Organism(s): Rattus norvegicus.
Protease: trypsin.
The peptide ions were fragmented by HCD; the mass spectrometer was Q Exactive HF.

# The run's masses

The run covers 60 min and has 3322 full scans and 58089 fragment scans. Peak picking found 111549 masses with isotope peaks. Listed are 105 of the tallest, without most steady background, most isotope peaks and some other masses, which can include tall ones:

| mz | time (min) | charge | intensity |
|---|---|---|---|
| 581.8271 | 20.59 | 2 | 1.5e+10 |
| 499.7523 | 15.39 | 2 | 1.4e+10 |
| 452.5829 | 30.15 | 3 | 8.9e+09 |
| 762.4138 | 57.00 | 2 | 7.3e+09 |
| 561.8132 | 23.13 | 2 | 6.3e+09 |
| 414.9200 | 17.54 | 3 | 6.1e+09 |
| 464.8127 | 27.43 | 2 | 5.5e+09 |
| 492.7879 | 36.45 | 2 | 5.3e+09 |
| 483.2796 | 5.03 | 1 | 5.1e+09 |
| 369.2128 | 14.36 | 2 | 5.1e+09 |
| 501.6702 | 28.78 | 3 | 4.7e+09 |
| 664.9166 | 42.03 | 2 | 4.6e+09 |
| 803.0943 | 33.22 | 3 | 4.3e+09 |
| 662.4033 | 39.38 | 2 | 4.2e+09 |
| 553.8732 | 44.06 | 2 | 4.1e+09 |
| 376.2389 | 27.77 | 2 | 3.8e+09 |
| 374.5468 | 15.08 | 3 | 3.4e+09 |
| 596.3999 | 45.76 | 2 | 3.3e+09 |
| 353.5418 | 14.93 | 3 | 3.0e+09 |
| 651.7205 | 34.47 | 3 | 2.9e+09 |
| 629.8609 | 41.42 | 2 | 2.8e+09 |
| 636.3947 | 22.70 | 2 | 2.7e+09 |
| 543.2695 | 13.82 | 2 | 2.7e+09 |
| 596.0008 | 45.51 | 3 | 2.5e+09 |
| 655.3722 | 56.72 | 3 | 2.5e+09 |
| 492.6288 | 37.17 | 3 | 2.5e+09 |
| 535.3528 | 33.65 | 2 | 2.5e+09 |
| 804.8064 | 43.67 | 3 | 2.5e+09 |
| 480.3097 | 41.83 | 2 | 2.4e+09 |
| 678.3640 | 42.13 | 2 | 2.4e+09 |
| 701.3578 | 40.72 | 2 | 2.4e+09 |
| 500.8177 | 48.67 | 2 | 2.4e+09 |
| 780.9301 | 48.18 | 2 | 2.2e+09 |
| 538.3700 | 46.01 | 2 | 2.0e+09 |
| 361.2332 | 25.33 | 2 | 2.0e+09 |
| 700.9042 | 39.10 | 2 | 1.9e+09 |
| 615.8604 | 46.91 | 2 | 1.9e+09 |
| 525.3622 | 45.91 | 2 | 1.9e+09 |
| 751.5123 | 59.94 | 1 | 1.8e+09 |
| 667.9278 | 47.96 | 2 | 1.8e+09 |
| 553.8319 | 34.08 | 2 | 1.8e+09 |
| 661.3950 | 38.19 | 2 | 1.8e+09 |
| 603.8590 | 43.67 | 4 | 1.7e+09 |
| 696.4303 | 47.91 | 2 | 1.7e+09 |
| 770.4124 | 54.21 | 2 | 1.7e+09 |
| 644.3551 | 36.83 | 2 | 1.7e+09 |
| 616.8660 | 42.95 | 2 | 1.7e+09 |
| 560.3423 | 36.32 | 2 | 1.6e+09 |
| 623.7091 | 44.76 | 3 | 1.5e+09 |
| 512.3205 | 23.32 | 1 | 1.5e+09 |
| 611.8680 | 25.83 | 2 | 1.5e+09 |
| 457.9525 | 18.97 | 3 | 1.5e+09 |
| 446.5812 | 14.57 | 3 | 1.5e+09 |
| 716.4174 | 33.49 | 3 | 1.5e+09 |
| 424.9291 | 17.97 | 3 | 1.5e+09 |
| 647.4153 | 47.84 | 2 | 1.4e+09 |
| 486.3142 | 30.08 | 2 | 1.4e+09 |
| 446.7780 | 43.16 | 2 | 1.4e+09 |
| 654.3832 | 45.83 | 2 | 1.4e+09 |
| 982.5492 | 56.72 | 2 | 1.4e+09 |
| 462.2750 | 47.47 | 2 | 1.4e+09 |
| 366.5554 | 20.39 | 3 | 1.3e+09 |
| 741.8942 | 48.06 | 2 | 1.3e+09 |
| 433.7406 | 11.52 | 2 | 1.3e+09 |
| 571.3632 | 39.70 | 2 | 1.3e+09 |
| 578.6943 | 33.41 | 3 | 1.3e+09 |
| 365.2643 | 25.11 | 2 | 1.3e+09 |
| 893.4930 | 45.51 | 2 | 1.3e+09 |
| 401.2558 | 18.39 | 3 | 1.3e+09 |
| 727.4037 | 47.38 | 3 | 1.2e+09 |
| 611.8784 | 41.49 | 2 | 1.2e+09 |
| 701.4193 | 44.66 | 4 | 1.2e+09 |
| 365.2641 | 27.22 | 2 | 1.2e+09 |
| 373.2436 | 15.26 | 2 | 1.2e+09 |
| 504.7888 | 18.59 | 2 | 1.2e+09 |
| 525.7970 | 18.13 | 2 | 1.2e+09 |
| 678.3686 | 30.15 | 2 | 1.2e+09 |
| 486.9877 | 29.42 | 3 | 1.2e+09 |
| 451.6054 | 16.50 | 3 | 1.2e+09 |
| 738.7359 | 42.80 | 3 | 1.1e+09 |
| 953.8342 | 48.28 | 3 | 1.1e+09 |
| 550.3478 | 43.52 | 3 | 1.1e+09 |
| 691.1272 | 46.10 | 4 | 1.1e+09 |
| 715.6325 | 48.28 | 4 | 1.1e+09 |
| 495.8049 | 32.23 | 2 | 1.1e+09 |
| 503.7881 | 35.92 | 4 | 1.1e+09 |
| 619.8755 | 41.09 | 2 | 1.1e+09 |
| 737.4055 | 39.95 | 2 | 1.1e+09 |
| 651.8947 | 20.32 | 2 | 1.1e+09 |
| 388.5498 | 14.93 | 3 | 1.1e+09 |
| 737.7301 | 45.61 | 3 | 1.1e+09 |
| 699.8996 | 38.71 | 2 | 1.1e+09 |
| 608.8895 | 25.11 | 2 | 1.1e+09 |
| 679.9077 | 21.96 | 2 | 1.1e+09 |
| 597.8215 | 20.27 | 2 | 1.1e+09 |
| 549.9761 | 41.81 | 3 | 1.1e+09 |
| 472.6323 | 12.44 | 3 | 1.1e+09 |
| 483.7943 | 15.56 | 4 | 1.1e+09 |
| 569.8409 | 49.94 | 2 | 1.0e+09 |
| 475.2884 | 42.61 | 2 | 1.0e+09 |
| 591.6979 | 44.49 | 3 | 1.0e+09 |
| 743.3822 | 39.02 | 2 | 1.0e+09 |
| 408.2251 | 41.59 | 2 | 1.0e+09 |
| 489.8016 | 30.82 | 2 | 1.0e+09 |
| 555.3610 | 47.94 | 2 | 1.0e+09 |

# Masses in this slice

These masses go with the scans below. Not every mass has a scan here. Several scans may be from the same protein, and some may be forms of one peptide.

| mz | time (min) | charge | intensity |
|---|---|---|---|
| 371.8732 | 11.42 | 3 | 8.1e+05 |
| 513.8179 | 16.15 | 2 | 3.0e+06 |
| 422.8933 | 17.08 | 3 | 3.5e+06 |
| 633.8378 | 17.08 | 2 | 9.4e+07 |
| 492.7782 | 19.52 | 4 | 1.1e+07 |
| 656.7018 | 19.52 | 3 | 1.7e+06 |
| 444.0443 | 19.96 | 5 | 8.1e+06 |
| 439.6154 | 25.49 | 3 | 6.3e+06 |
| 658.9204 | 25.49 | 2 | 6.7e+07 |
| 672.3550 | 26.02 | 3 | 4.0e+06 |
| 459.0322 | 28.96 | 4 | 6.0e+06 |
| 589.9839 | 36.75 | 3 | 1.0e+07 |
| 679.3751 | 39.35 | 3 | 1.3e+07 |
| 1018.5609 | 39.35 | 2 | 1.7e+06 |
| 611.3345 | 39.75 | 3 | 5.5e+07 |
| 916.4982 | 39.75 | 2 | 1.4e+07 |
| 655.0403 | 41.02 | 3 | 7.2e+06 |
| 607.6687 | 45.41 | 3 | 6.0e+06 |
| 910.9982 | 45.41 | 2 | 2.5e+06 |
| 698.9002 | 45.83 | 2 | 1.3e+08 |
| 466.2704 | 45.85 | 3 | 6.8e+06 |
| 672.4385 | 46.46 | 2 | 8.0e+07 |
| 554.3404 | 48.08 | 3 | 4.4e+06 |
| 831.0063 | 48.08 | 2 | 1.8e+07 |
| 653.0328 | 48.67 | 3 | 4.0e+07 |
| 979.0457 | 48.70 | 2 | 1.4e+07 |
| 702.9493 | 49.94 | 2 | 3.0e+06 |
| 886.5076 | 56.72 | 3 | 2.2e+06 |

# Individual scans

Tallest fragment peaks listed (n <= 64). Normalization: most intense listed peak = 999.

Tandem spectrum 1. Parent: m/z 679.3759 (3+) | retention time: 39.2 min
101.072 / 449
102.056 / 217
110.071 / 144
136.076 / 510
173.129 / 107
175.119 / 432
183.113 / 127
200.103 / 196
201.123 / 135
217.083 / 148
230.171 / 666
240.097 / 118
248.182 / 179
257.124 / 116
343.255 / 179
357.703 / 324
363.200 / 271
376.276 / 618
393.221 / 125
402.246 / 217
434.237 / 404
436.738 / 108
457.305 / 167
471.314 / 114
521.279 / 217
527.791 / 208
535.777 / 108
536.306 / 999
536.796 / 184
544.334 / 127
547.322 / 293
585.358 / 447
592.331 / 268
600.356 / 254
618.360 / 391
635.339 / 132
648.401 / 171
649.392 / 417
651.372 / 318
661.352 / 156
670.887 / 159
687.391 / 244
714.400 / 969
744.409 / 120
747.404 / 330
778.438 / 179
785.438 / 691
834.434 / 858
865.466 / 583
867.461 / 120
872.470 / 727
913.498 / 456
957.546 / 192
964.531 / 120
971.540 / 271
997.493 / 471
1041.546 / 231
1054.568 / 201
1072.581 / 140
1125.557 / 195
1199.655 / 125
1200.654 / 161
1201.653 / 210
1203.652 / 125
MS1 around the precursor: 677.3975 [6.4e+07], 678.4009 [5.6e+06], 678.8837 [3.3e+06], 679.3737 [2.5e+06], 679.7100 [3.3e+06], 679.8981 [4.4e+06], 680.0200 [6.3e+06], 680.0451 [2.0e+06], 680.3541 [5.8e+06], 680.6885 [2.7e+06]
Top hit: (+229.16)-LQESGQVTVSELC(+57.02)K(+229.16) (0.99)
Source protein: E3 UFM1-protein ligase 1 (Ufl1, B2GV24)
Annotated peaks: 101.072 (imm(Q)), 102.056 (imm(E)), 230.171 (whole tag), 343.255 (b1), 376.276 (y1), 471.314 (b2), 536.306 (y2), 600.356 (b3), 649.392 (y3), 687.391 (b4), 744.409 (b5), 778.438 (y4), 865.466 (y5), 872.470 (b6), 964.531 (y6), 971.540 (b7), 1054.568 (b8-H2O), 1072.581 (b8)
Likely also present: (+229.16)-LNQEAQQYSEALASTR, 3+, precursor 680.02. Ions: 175.119 (y1), 363.200 (y3), 434.237 (y4), 547.322 (y5), 585.358 (b3), 618.360 (y6), 714.400 (b4), 747.404 (y7), 785.438 (b5), 834.434 (y8), 913.498 (b6), 997.493 (y9), 1125.557 (y10)

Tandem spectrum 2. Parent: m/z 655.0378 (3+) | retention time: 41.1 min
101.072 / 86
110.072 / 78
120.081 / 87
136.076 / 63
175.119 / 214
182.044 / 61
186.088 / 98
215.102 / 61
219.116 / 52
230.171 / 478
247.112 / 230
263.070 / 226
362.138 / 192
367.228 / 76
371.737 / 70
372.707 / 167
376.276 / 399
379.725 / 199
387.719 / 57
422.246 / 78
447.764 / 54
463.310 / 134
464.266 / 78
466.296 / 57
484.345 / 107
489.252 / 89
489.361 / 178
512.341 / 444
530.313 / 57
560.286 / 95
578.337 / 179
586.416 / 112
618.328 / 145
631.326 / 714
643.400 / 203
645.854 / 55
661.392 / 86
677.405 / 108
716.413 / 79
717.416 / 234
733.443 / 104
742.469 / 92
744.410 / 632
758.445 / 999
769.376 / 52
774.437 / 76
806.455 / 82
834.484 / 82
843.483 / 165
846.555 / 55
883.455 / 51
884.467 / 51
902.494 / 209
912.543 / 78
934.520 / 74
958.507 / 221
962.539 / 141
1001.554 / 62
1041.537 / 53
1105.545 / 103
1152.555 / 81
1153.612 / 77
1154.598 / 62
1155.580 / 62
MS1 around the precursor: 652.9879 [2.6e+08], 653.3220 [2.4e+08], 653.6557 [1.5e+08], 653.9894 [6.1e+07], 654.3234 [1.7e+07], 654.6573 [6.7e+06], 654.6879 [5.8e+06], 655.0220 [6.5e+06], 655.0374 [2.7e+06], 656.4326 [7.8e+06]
Top hit: (+229.16)-FSPGVGQVGATDEIK(+229.16) (0.99)
Source protein: E3 ubiquitin-protein ligase (Ubr2, D5MTH0)
Annotated peaks: 101.072 (imm(Q)), 120.081 (imm(F)), 230.171 (whole tag), 376.276 (y1), 464.266 (b2), 489.361 (y2), 716.413 (y4-NH3), 717.416 (b5), 733.443 (y4), 774.437 (b6), 834.484 (y5), 902.494 (b7), 962.539 (y7), 1001.554 (b8)

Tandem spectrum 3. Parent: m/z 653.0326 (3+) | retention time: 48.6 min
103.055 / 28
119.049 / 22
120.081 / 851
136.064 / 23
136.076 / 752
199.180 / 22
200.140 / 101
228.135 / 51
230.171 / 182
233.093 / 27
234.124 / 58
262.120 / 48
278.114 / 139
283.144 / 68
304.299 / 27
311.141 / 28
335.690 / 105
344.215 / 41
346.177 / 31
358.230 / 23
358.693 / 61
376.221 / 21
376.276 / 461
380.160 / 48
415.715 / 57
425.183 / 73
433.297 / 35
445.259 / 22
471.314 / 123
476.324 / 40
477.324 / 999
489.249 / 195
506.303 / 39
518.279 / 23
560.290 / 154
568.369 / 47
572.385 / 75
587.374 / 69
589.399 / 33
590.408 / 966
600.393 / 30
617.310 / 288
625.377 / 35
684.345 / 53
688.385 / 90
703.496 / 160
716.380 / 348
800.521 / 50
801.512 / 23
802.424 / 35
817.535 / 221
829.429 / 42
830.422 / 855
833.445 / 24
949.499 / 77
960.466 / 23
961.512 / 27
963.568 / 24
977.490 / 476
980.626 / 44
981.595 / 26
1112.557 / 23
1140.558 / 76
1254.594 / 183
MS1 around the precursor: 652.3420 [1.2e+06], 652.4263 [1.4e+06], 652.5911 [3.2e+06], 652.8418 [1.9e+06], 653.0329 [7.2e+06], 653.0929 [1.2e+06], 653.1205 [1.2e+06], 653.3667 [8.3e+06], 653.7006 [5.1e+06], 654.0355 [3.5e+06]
Top hit: (+229.16)-NTDGVNFYNILTK(+229.16) (0.99)
Source protein: Retinoid-inducible serine carboxypeptidase (Scpep1, Q920A6)
Annotated peaks: 120.081 (imm(F)), 136.076 (imm(Y)), 200.140 (internal-NI-CO), 228.135 (internal-NI), 230.171 (whole tag), 234.124 (internal-NF-CO), 262.120 (internal-NF), 278.114 (internal-YN), 283.144 (internal-FY-CO), 311.141 (internal-FY), 344.215 (b1), 376.276 (y1), 425.183 (internal-NFY), 445.259 (b2), 477.324 (y2), 560.290 (b3), 590.408 (y3), 617.310 (b4), 688.385 (a5), 703.496 (y4), 716.380 (b5), 802.424 (a6), 817.535 (y5), 830.422 (b6), 949.499 (a7), 960.466 (b7-NH3), 963.568 (y6-NH3), 977.490 (b7), 1112.557 (a8), 1140.558 (b8), 1254.594 (b9)

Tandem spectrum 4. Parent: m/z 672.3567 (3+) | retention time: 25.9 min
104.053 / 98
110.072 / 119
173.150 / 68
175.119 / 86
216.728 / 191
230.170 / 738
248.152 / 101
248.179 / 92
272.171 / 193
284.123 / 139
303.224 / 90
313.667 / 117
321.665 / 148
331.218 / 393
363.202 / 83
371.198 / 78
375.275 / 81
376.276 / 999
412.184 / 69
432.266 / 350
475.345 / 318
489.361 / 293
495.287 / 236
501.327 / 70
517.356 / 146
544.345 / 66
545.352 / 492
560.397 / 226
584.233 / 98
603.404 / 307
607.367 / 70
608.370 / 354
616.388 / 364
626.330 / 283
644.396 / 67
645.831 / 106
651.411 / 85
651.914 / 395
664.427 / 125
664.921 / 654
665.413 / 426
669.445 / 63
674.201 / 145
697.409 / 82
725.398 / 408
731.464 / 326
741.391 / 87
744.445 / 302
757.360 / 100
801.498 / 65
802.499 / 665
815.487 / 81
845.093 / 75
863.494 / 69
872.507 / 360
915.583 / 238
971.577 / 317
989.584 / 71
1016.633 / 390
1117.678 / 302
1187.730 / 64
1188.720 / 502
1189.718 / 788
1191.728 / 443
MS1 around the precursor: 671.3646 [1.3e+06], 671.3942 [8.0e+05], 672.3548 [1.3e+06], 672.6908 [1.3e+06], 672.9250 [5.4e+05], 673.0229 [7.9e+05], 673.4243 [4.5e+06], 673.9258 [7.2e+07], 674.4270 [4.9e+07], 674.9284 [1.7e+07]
Top hit: (+229.16)-AGHMVPADQGDM(+15.99)ALK(+229.16) (0.90)
Source protein: Retinoid-inducible serine carboxypeptidase (Scpep1, Q920A6)
Annotated peaks: 104.053 (imm(M)), 110.072 (imm(H)), 230.170 (whole tag), 313.667 (b4 2+), 363.202 (b5 2+), 376.276 (y1), 489.361 (y2), 495.287 (b3), 560.397 (y3), 626.330 (b4), 645.831 (y10 2+), 725.398 (b5), 815.487 (y6-CH4SO)

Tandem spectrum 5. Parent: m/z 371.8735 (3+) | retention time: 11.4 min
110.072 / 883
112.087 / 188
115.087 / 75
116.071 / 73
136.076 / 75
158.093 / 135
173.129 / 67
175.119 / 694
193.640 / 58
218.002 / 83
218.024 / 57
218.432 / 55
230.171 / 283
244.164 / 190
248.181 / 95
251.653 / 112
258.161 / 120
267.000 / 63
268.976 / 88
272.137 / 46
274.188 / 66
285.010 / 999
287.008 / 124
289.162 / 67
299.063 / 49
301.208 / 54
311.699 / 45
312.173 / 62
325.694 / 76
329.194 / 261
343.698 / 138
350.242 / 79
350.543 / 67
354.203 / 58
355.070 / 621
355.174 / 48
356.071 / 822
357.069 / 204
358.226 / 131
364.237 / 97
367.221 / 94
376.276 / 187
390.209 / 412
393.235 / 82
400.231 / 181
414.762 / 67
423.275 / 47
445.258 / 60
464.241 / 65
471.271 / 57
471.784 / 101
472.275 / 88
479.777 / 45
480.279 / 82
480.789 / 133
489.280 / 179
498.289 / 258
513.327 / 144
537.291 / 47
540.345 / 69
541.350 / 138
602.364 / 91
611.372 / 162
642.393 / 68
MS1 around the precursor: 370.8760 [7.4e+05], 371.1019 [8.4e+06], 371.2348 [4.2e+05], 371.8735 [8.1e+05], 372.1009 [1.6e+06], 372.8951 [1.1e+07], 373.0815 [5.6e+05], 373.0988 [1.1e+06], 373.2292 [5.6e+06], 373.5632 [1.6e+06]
Top hit: (+229.16)-SM(+15.99)LHAPGR (0.80)
Source protein: E3 UFM1-protein ligase 1 (Ufl1, B2GV24), if the peptide is right
Annotated peaks: 110.072 (imm(H)), 112.087 (imm(R-NH3)), 158.093 (y1-NH3), 175.119 (y1), 230.171 (whole tag), 325.694 (y6 2+), 329.194 (y3), 350.543 (prec-CH4SO 3+), 400.231 (y4), 464.241 (b2), 513.327 (b3-CH4SO), 537.291 (y5)

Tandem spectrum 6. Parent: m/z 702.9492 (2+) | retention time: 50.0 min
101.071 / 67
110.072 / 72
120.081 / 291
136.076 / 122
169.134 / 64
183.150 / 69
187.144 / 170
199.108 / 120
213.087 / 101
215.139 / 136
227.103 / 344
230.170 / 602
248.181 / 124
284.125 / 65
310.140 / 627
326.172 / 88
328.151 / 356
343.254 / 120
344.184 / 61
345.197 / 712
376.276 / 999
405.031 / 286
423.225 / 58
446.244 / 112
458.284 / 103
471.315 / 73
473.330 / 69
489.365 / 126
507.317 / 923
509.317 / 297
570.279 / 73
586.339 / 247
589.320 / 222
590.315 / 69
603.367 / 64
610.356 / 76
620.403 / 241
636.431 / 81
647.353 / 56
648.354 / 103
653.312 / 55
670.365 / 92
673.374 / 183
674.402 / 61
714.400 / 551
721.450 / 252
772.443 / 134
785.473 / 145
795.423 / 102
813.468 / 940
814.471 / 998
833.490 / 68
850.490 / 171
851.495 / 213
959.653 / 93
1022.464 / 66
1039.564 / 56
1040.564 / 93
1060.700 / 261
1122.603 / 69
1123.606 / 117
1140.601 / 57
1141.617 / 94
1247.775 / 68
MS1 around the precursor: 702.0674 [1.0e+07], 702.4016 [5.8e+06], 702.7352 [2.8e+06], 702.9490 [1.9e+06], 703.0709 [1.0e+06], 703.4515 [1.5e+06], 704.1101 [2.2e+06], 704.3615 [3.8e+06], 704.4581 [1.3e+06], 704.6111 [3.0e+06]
Top hit: (+229.16)-N(+0.98)TPLLFLK(+229.16) (0.98)
Source protein: E3 UFM1-protein ligase 1 (Ufl1, B2GV24)
Annotated peaks: 120.081 (imm(F)), 230.170 (whole tag), 345.197 (b1), 376.276 (y1), 446.244 (b2), 489.365 (y2), 636.431 (y3), 959.653 (y6), 1060.700 (y7)

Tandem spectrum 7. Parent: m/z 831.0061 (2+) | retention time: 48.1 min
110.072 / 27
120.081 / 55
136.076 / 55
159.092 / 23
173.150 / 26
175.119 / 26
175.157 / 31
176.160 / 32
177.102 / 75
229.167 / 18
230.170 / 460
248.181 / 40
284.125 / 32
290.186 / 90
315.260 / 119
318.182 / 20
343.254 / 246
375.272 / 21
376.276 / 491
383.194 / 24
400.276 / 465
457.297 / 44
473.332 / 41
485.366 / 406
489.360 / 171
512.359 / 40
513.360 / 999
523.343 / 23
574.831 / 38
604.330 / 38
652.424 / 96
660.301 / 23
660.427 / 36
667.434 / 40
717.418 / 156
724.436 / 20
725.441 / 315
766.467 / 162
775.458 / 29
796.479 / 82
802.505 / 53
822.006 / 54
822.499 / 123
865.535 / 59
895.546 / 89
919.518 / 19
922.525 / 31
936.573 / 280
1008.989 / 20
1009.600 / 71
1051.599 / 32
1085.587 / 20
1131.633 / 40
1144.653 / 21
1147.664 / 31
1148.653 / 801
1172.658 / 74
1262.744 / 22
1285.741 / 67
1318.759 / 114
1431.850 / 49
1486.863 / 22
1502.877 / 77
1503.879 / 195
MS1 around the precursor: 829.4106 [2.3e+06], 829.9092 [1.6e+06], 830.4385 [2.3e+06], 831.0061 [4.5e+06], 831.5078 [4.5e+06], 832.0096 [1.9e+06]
Top hit: (+229.16)-LGIPDAVNYIK(+229.16) (0.99)
Source protein: E3 UFM1-protein ligase 1 (Ufl1, B2GV24)
Annotated peaks: 136.076 (imm(Y)), 230.170 (whole tag), 284.125 (internal-PDA), 315.260 (a1), 343.254 (b1), 376.276 (y1), 383.194 (internal-GIPD), 400.276 (b2), 485.366 (a3), 489.360 (y2), 513.360 (b3), 574.831 (y8 2+), 652.424 (y3), 660.301 (internal-PDAVNY), 725.441 (b5), 766.467 (y4), 796.479 (b6), 822.006 (prec-H2O 2+), 822.499 (prec-NH3 2+), 865.535 (y5), 895.546 (b7), 936.573 (y6), 1051.599 (y7), 1131.633 (y8-NH3), 1144.653 (a9), 1148.653 (y8), 1172.658 (b9), 1285.741 (b10), 1318.759 (y10)

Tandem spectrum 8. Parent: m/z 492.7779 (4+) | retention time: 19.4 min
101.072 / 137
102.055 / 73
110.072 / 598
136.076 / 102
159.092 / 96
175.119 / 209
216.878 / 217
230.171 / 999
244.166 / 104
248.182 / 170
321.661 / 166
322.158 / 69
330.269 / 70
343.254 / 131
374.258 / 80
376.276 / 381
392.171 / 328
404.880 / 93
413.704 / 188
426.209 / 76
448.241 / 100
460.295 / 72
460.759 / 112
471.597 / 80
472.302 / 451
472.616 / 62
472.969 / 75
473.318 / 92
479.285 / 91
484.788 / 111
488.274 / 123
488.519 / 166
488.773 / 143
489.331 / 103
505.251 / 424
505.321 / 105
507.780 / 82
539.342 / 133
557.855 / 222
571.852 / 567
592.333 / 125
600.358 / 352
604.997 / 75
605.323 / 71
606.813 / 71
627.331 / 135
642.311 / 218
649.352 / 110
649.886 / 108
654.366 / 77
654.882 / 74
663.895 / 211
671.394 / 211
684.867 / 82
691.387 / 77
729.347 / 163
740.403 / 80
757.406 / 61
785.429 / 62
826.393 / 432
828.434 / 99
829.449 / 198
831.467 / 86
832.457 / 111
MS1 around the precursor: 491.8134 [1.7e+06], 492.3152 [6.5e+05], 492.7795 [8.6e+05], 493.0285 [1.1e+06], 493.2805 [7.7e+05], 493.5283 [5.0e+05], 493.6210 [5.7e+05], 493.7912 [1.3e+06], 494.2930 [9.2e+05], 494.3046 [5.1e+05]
Top hit: (+229.16)-LEQANK(+229.16)PSHLC(+57.02)GR (0.99)
Source protein: E3 ubiquitin-protein ligase (Ubr2, D5MTH0)
Annotated peaks: 101.072 (imm(Q)), 102.055 (imm(E)), 110.072 (imm(H)), 175.119 (y1), 230.171 (whole tag), 321.661 (y5 2+), 343.254 (b1), 392.171 (y3), 413.704 (y7 2+), 472.302 (b2), 488.274 (prec-H2O 4+), 488.519 (prec-NH3 4+), 488.773 (prec-NH3 4+ 13C), 505.251 (y4), 571.852 (b6 2+), 592.333 (y8 2+), 600.358 (b3), 642.311 (y5), 649.352 (y9 2+), 654.366 (b4-NH3), 654.882 (b8-H2O 2+), 663.895 (b8 2+), 671.394 (b4), 684.867 (y10 2+), 729.347 (y6), 785.429 (b5), 826.393 (y7)

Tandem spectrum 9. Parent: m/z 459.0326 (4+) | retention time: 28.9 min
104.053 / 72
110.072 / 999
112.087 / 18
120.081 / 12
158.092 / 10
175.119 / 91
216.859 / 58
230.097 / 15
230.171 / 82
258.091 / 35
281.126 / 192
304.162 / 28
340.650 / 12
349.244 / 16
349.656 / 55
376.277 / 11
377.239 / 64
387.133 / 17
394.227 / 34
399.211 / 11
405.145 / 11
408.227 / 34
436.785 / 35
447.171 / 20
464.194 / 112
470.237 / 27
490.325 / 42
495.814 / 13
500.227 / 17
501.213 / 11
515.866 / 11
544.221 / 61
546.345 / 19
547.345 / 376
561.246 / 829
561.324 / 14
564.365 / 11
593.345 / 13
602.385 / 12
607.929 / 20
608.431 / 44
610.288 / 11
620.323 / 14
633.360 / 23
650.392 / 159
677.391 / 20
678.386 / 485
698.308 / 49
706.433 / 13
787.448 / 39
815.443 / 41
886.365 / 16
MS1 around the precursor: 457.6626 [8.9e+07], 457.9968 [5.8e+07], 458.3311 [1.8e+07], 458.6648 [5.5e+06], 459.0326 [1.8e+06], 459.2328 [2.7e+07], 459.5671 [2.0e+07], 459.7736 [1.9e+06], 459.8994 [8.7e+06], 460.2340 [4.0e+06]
Top hit: (+229.16)-LYSIHK(+229.16)PC(+57.02)K(+229.16) (0.99)
Source protein: Microfibril associated protein 2 (Mfap2, A0ABK0LJW2)
Annotated peaks: 110.072 (imm(H)), 230.171 (whole tag), 376.277 (y1), 495.814 (y4 2+), 593.345 (b3), 633.360 (y3), 706.433 (b4)
Likely also present: (+229.16)-FLGMHPC(+57.02)ER, 3+, precursor 459.23. Ions: 175.119 (y1), 304.162 (y2), 464.194 (y3), 490.325 (b2), 547.345 (b3), 561.246 (y4), 678.386 (b4), 698.308 (y5), 815.443 (b5), 886.365 (y7)

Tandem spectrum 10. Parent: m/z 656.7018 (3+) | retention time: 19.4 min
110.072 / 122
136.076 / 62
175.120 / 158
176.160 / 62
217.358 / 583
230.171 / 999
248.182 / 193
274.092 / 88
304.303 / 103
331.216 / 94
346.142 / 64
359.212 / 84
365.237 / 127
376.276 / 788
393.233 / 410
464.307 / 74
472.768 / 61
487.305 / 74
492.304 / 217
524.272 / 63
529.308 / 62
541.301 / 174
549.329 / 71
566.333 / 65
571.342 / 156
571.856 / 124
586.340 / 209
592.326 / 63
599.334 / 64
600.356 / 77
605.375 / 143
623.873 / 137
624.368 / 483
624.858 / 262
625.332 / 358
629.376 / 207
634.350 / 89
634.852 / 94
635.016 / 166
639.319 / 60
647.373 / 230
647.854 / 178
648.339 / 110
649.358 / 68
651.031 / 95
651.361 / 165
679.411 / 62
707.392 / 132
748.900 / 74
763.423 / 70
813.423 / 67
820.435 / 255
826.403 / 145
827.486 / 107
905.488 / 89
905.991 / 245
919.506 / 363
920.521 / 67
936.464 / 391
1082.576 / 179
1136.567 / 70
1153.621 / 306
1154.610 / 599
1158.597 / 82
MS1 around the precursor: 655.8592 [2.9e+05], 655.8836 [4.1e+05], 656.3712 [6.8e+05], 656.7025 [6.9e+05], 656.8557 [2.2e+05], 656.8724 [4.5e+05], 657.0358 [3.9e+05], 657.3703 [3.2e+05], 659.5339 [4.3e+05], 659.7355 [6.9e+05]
Same neutral mass as scan 8, at another charge and at about the same time. The peaks in common include that scan's b3, b6 2+, y1, y7, y8 2+ and y9 2+.
Top hit: (+229.16)-LEQANK(+229.16)PSHLC(+57.02)GR (0.90)
Source protein: E3 ubiquitin-protein ligase (Ubr2, D5MTH0)
Annotated peaks: 110.072 (imm(H)), 175.120 (y1), 230.171 (whole tag), 571.856 (b6 2+), 592.326 (y8 2+), 600.356 (b3), 649.358 (y9 2+), 651.031 (prec-NH3 3+), 651.361 (prec-NH3 3+ 13C), 748.900 (y11 2+), 813.423 (y12 2+), 826.403 (y7)

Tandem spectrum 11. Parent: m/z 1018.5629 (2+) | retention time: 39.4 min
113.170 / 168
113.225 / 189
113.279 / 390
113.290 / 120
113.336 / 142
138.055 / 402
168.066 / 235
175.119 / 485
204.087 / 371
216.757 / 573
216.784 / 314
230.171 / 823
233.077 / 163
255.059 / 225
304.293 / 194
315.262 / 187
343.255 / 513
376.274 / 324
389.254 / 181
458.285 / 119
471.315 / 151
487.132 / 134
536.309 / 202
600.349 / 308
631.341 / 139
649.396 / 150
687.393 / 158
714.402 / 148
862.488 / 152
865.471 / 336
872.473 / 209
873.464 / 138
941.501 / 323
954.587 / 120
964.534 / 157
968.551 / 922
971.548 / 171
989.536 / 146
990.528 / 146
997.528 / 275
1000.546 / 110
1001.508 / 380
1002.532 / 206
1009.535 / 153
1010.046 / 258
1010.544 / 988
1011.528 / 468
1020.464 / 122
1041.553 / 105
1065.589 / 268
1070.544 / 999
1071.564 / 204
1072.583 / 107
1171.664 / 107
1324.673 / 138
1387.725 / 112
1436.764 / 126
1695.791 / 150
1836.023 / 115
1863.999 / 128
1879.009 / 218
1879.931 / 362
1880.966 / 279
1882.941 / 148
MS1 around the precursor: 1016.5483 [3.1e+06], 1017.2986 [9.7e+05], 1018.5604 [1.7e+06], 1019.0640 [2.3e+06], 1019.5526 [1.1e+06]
Same neutral mass as scan 1, in a different charge state and at about the same time. The peaks in common include that scan's b6, b7, b8, y1, y2, y3, y5 and y6.
Top hit: (+229.16)-LQESGQVTVSELC(+57.02)K(+229.16) (0.99)
Source protein: E3 UFM1-protein ligase 1 (Ufl1, B2GV24)
Annotated peaks: 230.171 (whole tag), 315.262 (a1), 343.255 (b1), 376.274 (y1), 471.315 (b2), 536.309 (y2), 600.349 (b3), 649.396 (y3), 687.393 (b4), 865.471 (y5), 872.473 (b6), 964.534 (y6), 971.548 (b7), 1009.535 (prec-H2O 2+), 1010.046 (prec-NH3 2+), 1065.589 (y7), 1072.583 (b8), 1171.664 (b9), 1387.725 (b11), 1436.764 (y11)

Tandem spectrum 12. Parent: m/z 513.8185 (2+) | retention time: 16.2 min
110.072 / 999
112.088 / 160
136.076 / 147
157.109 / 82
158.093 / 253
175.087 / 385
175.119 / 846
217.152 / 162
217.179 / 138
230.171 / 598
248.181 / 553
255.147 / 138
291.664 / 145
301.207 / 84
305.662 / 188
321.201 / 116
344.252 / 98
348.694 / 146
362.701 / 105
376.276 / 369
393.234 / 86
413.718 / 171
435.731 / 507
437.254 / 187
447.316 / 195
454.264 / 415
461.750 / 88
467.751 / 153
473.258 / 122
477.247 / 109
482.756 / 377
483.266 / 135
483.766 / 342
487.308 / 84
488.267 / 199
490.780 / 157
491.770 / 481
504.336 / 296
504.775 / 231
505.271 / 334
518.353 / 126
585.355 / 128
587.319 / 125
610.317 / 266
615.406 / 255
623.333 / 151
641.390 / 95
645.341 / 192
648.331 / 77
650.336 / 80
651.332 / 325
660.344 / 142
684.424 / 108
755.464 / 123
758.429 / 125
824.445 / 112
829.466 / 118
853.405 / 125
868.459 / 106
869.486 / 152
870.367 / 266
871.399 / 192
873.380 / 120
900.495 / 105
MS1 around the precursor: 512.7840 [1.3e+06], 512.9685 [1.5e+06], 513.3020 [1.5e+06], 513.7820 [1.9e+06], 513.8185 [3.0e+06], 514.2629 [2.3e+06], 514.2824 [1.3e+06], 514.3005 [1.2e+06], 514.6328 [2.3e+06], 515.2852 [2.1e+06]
Top hit: (+229.16)-GAQVVAPR (0.75)
Source protein: Probable ATP-dependent RNA helicase DHX34 (Dhx34, A6J8A0), if the peptide is right
Annotated peaks: 112.088 (imm(R-NH3)), 157.109 (y1-H2O), 158.093 (y1-NH3), 175.119 (y1), 230.171 (whole tag), 255.147 (y2-NH3), 585.355 (b4), 684.424 (b5), 755.464 (b6)

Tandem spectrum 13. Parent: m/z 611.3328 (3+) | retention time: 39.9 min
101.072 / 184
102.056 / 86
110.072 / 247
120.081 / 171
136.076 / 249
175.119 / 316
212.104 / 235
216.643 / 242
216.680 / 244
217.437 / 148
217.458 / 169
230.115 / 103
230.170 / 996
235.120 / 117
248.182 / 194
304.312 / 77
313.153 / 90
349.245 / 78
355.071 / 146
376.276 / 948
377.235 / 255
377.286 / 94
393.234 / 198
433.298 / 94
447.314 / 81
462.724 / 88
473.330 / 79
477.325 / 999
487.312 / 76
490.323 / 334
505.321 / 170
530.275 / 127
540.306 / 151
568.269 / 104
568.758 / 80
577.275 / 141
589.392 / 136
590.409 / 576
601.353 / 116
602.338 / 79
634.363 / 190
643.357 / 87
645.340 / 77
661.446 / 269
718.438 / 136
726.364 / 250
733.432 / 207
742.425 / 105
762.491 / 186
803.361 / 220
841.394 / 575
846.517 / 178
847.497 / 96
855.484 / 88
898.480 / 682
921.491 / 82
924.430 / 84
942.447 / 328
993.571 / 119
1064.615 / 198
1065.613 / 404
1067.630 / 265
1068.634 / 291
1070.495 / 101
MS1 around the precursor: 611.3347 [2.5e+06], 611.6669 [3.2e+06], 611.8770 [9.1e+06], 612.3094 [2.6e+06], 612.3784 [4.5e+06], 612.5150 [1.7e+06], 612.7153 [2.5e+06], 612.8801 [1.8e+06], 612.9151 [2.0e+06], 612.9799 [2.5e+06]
Top hit: (+229.16)-YFADDTQTALTK(+229.16) (0.99)
Source protein: E3 UFM1-protein ligase 1 (Ufl1, B2GV24)
Annotated peaks: 101.072 (imm(Q)), 120.081 (imm(F)), 136.076 (imm(Y)), 230.170 (whole tag), 376.276 (y1), 393.234 (b1), 477.325 (y2), 540.306 (b2), 590.409 (y3), 661.446 (y4), 726.364 (b4), 762.491 (y5), 841.394 (b5), 924.430 (b6-H2O), 942.447 (b6), 1070.495 (b7)

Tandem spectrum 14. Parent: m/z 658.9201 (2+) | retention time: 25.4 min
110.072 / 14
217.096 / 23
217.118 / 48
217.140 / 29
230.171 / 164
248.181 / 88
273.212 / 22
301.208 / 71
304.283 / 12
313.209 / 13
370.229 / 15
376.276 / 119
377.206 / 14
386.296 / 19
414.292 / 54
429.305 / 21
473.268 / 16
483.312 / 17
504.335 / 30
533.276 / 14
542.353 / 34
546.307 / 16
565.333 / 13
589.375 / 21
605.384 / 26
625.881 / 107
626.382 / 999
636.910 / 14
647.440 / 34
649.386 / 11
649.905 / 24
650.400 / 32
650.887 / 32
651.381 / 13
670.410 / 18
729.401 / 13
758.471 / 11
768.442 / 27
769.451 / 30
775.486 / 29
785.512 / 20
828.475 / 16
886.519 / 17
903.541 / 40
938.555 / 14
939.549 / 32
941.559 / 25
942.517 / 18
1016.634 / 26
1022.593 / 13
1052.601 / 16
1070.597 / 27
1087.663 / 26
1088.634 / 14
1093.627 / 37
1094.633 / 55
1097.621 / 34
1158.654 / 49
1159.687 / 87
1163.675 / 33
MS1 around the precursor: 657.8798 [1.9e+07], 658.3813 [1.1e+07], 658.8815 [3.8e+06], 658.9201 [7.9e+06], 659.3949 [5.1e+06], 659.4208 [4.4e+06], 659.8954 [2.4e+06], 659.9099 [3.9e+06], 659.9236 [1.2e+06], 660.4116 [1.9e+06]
Top hit: (+229.16)-AIQQGTIK(+229.16) (0.99)
Source protein: Retinoid-inducible serine carboxypeptidase (Scpep1, Q920A6)
Annotated peaks: 230.171 (whole tag), 273.212 (a1), 301.208 (b1), 376.276 (y1), 386.296 (a2), 414.292 (b2), 542.353 (b3), 647.440 (y4), 649.905 (prec-H2O 2+), 650.400 (prec-NH3 2+), 670.410 (b4), 758.471 (y5-NH3), 775.486 (y5), 828.475 (b6), 886.519 (y6-NH3), 903.541 (y6), 941.559 (b7), 1016.634 (y7)

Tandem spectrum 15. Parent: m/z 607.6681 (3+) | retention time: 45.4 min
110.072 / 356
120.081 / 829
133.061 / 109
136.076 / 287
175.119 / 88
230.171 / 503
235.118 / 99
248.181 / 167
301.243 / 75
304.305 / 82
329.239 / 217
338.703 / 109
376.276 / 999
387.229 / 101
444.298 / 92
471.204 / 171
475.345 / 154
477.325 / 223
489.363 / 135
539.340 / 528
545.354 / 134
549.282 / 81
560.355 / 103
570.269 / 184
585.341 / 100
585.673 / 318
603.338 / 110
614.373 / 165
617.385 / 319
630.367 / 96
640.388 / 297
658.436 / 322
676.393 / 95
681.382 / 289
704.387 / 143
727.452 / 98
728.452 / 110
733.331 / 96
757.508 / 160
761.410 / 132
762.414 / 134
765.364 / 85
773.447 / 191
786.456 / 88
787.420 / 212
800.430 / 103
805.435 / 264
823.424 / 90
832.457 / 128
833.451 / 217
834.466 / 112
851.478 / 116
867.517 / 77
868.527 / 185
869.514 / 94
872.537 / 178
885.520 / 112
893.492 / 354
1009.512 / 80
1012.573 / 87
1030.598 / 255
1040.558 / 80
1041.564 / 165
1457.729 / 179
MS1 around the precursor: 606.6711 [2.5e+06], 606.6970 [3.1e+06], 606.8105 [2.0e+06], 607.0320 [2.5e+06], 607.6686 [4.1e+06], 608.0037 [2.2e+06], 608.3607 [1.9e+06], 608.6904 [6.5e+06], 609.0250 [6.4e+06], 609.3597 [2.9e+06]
Top hit: (+229.16)-EMLTTFGTATYK(+229.16) (0.99)
Source protein: E3 ubiquitin-protein ligase (Ubr2, D5MTH0)
Annotated peaks: 120.081 (imm(F)), 136.076 (imm(Y)), 230.171 (whole tag), 376.276 (y1), 539.340 (y2), 603.338 (b3), 640.388 (y3), 676.393 (a4), 704.387 (b4), 787.420 (b5-H2O), 805.435 (b5), 851.478 (y6-H2O)

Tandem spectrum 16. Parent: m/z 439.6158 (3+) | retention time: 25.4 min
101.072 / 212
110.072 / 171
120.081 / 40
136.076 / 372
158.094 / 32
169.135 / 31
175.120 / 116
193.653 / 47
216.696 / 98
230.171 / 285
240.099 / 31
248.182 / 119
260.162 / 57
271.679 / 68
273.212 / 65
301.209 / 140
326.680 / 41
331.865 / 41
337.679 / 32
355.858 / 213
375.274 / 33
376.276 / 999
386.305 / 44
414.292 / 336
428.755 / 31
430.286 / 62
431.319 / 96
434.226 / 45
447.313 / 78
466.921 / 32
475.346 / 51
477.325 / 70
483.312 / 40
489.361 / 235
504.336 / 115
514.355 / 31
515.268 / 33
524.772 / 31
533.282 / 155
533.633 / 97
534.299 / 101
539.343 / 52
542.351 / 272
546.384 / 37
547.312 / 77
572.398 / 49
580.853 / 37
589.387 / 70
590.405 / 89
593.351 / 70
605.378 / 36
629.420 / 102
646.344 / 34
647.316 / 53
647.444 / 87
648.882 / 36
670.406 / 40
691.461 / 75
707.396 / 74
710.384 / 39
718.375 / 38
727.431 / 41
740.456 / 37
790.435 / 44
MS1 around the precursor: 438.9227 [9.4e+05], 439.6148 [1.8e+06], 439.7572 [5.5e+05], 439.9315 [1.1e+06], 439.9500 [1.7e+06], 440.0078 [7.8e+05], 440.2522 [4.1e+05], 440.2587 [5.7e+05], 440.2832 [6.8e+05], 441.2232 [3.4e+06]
The same neutral mass as scan 14, at another charge and at about the same time. The peaks in common include that scan's b1, b2, b3, b4 and y1.
Top hit: (+229.16)-AIQQGTIK(+229.16) (0.99)
Source protein: Retinoid-inducible serine carboxypeptidase (Scpep1, Q920A6)
Annotated peaks: 101.072 (imm(Q)), 230.171 (whole tag), 273.212 (a1), 301.209 (b1), 376.276 (y1), 414.292 (b2), 489.361 (y2), 514.355 (a3), 542.351 (b3), 572.398 (y3-H2O), 590.405 (y3), 629.420 (y4-H2O), 670.406 (b4), 727.431 (b5)

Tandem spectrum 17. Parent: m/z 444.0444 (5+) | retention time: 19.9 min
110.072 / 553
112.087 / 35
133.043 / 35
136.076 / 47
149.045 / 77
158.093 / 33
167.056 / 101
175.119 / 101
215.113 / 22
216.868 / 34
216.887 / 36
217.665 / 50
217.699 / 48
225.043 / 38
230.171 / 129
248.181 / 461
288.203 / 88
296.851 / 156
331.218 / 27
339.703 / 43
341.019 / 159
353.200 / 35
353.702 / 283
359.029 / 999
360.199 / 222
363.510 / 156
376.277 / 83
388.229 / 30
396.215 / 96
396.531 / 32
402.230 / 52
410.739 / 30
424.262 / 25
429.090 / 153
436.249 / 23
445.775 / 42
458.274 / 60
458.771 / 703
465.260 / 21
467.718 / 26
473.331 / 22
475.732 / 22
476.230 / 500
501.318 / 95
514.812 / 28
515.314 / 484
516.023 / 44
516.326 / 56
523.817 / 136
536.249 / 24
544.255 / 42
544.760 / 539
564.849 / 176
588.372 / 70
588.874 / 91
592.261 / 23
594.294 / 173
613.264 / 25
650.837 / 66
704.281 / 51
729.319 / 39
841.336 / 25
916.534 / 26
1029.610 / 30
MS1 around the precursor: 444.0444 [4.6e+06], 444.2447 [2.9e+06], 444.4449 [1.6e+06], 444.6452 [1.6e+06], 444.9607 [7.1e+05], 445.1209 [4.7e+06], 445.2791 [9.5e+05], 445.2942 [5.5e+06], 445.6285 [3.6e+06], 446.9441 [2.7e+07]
Top hit: unknown

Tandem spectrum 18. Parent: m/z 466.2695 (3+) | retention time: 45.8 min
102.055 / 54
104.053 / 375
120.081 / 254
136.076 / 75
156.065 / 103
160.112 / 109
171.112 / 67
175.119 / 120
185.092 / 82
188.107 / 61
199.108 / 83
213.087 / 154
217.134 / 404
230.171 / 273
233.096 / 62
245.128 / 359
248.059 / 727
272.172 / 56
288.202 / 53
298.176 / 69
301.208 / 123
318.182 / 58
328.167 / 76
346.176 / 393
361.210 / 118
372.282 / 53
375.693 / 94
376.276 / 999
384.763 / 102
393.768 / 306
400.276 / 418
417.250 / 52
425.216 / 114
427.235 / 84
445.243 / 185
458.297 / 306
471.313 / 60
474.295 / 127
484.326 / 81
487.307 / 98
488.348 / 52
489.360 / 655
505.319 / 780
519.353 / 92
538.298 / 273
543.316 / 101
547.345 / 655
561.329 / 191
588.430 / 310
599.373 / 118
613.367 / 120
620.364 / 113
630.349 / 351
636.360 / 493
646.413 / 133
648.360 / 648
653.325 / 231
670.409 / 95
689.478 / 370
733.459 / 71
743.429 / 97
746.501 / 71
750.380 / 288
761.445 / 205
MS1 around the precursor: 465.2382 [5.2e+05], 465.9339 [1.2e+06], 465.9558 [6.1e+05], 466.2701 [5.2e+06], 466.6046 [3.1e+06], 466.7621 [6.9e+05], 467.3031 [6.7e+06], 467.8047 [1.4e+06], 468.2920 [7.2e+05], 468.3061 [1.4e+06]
Top hit: (+229.16)-AVFVPDIYSR as its M+1 isotope (0.98)
Source protein: E3 UFM1-protein ligase 1 (Ufl1, B2GV24)
Annotated peaks: 120.081 (imm(F)), 136.076 (imm(Y)), 175.119 (y1), 230.171 (whole tag), 301.208 (b1), 372.282 (a2), 375.693 (y6 2+), 400.276 (b2), 425.216 (y3), 519.353 (a3), 538.298 (y4), 547.345 (b3), 646.413 (b4), 653.325 (y5), 750.380 (y6)
Likely also present: (+229.16)-MLSSIMEK(+229.16), 3+, precursor 466.27. Ions: 376.276 (y1), 474.295 (b2), 505.319 (y2), 561.329 (b3), 636.360 (y3), 648.360 (b4), 761.445 (b5)

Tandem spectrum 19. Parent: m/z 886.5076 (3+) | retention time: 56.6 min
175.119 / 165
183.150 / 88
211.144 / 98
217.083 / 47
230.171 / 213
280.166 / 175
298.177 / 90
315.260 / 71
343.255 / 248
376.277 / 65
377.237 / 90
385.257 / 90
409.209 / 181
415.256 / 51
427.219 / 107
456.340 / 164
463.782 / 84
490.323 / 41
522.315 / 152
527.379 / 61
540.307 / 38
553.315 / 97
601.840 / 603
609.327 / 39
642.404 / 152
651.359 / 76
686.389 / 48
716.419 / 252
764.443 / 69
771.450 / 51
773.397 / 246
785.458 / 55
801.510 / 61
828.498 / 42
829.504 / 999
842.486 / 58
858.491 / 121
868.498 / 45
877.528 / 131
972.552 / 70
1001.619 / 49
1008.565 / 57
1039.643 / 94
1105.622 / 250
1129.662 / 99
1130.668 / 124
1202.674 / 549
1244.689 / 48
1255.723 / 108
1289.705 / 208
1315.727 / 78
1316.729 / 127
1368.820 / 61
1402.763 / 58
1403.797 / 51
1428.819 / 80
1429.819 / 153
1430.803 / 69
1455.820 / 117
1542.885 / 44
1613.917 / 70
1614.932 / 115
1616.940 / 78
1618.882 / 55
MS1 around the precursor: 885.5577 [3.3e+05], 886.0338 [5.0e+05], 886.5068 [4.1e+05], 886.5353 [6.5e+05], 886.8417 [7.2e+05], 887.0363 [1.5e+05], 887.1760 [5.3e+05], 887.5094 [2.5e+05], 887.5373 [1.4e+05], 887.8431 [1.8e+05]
Top hit: (+229.16)-FPELLPLSELSPPMLIEHPLR (0.99)
Source protein: E3 ubiquitin-protein ligase (Ubr2, D5MTH0)
Annotated peaks: 175.119 (y1), 183.150 (internal-LP-CO), 211.144 (internal-LP), 217.083 (internal-SE), 230.171 (whole tag), 280.166 (internal-PLS-H2O), 298.177 (internal-PLS), 377.237 (b1), 385.257 (y3), 427.219 (internal-PLSE), 522.315 (y4), 540.307 (internal-PLSEL), 553.315 (y9 2+), 601.840 (y10 2+), 651.359 (y5), 716.419 (b4), 764.443 (y6), 801.510 (a5), 829.504 (b5), 877.528 (y7), 1008.565 (y8), 1039.643 (b7), 1105.622 (y9), 1202.674 (y10), 1255.723 (b9), 1289.705 (y11), 1455.820 (b11)
Likely also present: (+229.16)-LIADESVSLLAAALR, 2+, precursor 886.03. Ions: 456.340 (b2), 527.379 (b3), 642.404 (b4), 771.450 (b5), 1129.662 (y11), 1244.689 (y12), 1315.727 (y13)

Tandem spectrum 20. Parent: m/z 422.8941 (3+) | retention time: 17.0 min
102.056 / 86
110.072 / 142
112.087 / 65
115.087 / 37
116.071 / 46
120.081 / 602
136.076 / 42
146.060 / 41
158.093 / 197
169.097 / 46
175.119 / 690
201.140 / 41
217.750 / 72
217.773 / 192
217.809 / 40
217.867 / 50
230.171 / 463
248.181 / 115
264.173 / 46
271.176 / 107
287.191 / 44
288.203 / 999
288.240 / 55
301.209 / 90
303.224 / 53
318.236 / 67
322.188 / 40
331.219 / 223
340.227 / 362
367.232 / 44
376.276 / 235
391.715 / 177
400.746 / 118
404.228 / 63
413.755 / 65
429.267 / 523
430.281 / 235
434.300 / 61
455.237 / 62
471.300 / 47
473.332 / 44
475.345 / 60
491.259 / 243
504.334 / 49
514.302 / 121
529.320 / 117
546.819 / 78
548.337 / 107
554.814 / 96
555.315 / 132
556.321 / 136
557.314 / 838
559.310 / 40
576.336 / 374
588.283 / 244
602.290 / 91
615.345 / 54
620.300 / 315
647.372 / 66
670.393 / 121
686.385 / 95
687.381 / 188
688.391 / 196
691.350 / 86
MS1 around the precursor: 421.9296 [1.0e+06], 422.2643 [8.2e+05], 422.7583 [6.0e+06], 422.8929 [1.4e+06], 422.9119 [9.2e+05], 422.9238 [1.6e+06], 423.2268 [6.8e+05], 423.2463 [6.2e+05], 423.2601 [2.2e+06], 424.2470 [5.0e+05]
Top hit: (+229.16)-AQFAESTQR (0.99)
Source protein: E3 UFM1-protein ligase 1 (Ufl1, B2GV24)
Annotated peaks: 102.056 (imm(E)), 112.087 (imm(R-NH3)), 120.081 (imm(F)), 158.093 (y1-NH3), 175.119 (y1), 230.171 (whole tag), 301.209 (b1), 404.228 (y3), 429.267 (b2), 491.259 (y4), 548.337 (a3), 559.310 (b3-NH3), 576.336 (b3), 602.290 (y5-H2O), 620.300 (y5), 647.372 (b4)

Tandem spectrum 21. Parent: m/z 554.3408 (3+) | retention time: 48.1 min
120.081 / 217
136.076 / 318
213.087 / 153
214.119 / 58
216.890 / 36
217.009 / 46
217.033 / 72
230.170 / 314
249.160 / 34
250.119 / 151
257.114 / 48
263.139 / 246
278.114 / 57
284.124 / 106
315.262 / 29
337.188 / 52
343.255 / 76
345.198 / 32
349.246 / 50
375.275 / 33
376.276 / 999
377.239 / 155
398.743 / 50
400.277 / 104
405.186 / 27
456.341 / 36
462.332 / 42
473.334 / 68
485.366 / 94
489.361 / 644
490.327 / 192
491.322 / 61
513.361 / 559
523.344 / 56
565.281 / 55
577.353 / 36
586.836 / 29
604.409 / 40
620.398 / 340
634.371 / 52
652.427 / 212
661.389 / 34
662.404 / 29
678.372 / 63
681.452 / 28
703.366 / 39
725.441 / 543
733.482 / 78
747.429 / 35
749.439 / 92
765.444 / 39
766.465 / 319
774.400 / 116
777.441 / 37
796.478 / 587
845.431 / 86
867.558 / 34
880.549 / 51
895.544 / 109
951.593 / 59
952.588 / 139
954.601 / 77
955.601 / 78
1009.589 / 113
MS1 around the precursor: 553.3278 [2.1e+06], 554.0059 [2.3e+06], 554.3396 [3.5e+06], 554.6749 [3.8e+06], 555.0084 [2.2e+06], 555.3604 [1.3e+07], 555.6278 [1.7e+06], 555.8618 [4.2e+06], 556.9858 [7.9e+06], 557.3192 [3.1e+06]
Same neutral mass as scan 7, at another charge and at about the same time. The peaks in common include scan 7's b3, b5, b6, b7, y1, y2, y3 and y4.
Top hit: (+229.16)-LGIPDAVNYIK(+229.16) (0.99)
Source protein: E3 UFM1-protein ligase 1 (Ufl1, B2GV24)
Annotated peaks: 136.076 (imm(Y)), 213.087 (internal-PD), 214.119 (internal-VN), 230.170 (whole tag), 250.119 (internal-NY-CO), 278.114 (internal-NY), 284.124 (internal-PDA), 315.262 (a1), 343.255 (b1), 376.276 (y1), 400.277 (b2), 485.366 (a3), 489.361 (y2), 513.361 (b3), 652.427 (y3), 725.441 (b5), 749.439 (y4-NH3), 766.465 (y4), 796.478 (b6), 867.558 (a7), 895.544 (b7), 1009.589 (b8)

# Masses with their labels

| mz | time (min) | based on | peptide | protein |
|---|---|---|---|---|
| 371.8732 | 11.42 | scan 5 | (+229.16)-SM(+15.99)LHAPGR (uncertain) | Ufl1, if the peptide is right |
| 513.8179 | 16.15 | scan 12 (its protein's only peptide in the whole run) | (+229.16)-GAQVVAPR (uncertain) | Dhx34, if the peptide is right (rests on one peptide) |
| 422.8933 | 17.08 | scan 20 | (+229.16)-AQFAESTQR | Ufl1 |
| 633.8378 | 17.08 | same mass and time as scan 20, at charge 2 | (+229.16)-AQFAESTQR | Ufl1 |
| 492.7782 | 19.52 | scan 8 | (+229.16)-LEQANK(+229.16)PSHLC(+57.02)GR | Ubr2 |
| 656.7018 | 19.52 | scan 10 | (+229.16)-LEQANK(+229.16)PSHLC(+57.02)GR | Ubr2 |
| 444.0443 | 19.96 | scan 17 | unknown | - |
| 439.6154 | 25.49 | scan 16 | (+229.16)-AIQQGTIK(+229.16) | Scpep1 |
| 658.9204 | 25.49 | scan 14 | (+229.16)-AIQQGTIK(+229.16) | Scpep1 |
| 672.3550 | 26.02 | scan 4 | (+229.16)-AGHMVPADQGDM(+15.99)ALK(+229.16) | Scpep1 |
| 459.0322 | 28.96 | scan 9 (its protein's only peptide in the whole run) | (+229.16)-LYSIHK(+229.16)PC(+57.02)K(+229.16) | Mfap2 (rests on one peptide) |
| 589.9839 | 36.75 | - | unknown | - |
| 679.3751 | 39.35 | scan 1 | (+229.16)-LQESGQVTVSELC(+57.02)K(+229.16) | Ufl1 |
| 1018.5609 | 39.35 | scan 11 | (+229.16)-LQESGQVTVSELC(+57.02)K(+229.16) | Ufl1 |
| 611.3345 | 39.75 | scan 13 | (+229.16)-YFADDTQTALTK(+229.16) | Ufl1 |
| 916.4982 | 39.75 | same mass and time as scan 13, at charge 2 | (+229.16)-YFADDTQTALTK(+229.16) | Ufl1 |
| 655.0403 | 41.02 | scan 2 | (+229.16)-FSPGVGQVGATDEIK(+229.16) | Ubr2 |
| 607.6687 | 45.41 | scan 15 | (+229.16)-EMLTTFGTATYK(+229.16) | Ubr2 |
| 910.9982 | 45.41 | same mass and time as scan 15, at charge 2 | (+229.16)-EMLTTFGTATYK(+229.16) | Ubr2 |
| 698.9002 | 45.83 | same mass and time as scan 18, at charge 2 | (+229.16)-AVFVPDIYSR as its M+1 isotope | Ufl1 |
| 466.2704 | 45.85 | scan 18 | (+229.16)-AVFVPDIYSR as its M+1 isotope | Ufl1 |
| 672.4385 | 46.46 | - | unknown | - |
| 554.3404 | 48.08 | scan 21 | (+229.16)-LGIPDAVNYIK(+229.16) | Ufl1 |
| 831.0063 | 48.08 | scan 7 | (+229.16)-LGIPDAVNYIK(+229.16) | Ufl1 |
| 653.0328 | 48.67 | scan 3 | (+229.16)-NTDGVNFYNILTK(+229.16) | Scpep1 |
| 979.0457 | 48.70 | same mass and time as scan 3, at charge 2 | (+229.16)-NTDGVNFYNILTK(+229.16) | Scpep1 |
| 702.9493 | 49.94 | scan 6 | (+229.16)-N(+0.98)TPLLFLK(+229.16) | Ufl1 |
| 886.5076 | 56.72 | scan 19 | (+229.16)-FPELLPLSELSPPMLIEHPLR | Ubr2 |

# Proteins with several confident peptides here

- Scans 1, 6, 7, 11, 13, 18, 20 and 21: 6 peptides of E3 UFM1-protein ligase 1 (Ufl1, B2GV24). These scans cover residues 18-26, 131-144, 242-251, 275-285, 290-297 and 559-570 of its 793 residues. Scan 5 may belong here too.
- Scans 2, 8, 10, 15 and 19: 4 peptides of E3 ubiquitin-protein ligase (Ubr2, D5MTH0). These scans cover residues 89-101, 634-654, 765-779 and 1303-1314 of its 1755 residues.
- Scans 3, 4, 14 and 16: 3 peptides of Retinoid-inducible serine carboxypeptidase (Scpep1, Q920A6). These scans cover residues 183-190, 263-275 and 429-443 of its 452 residues.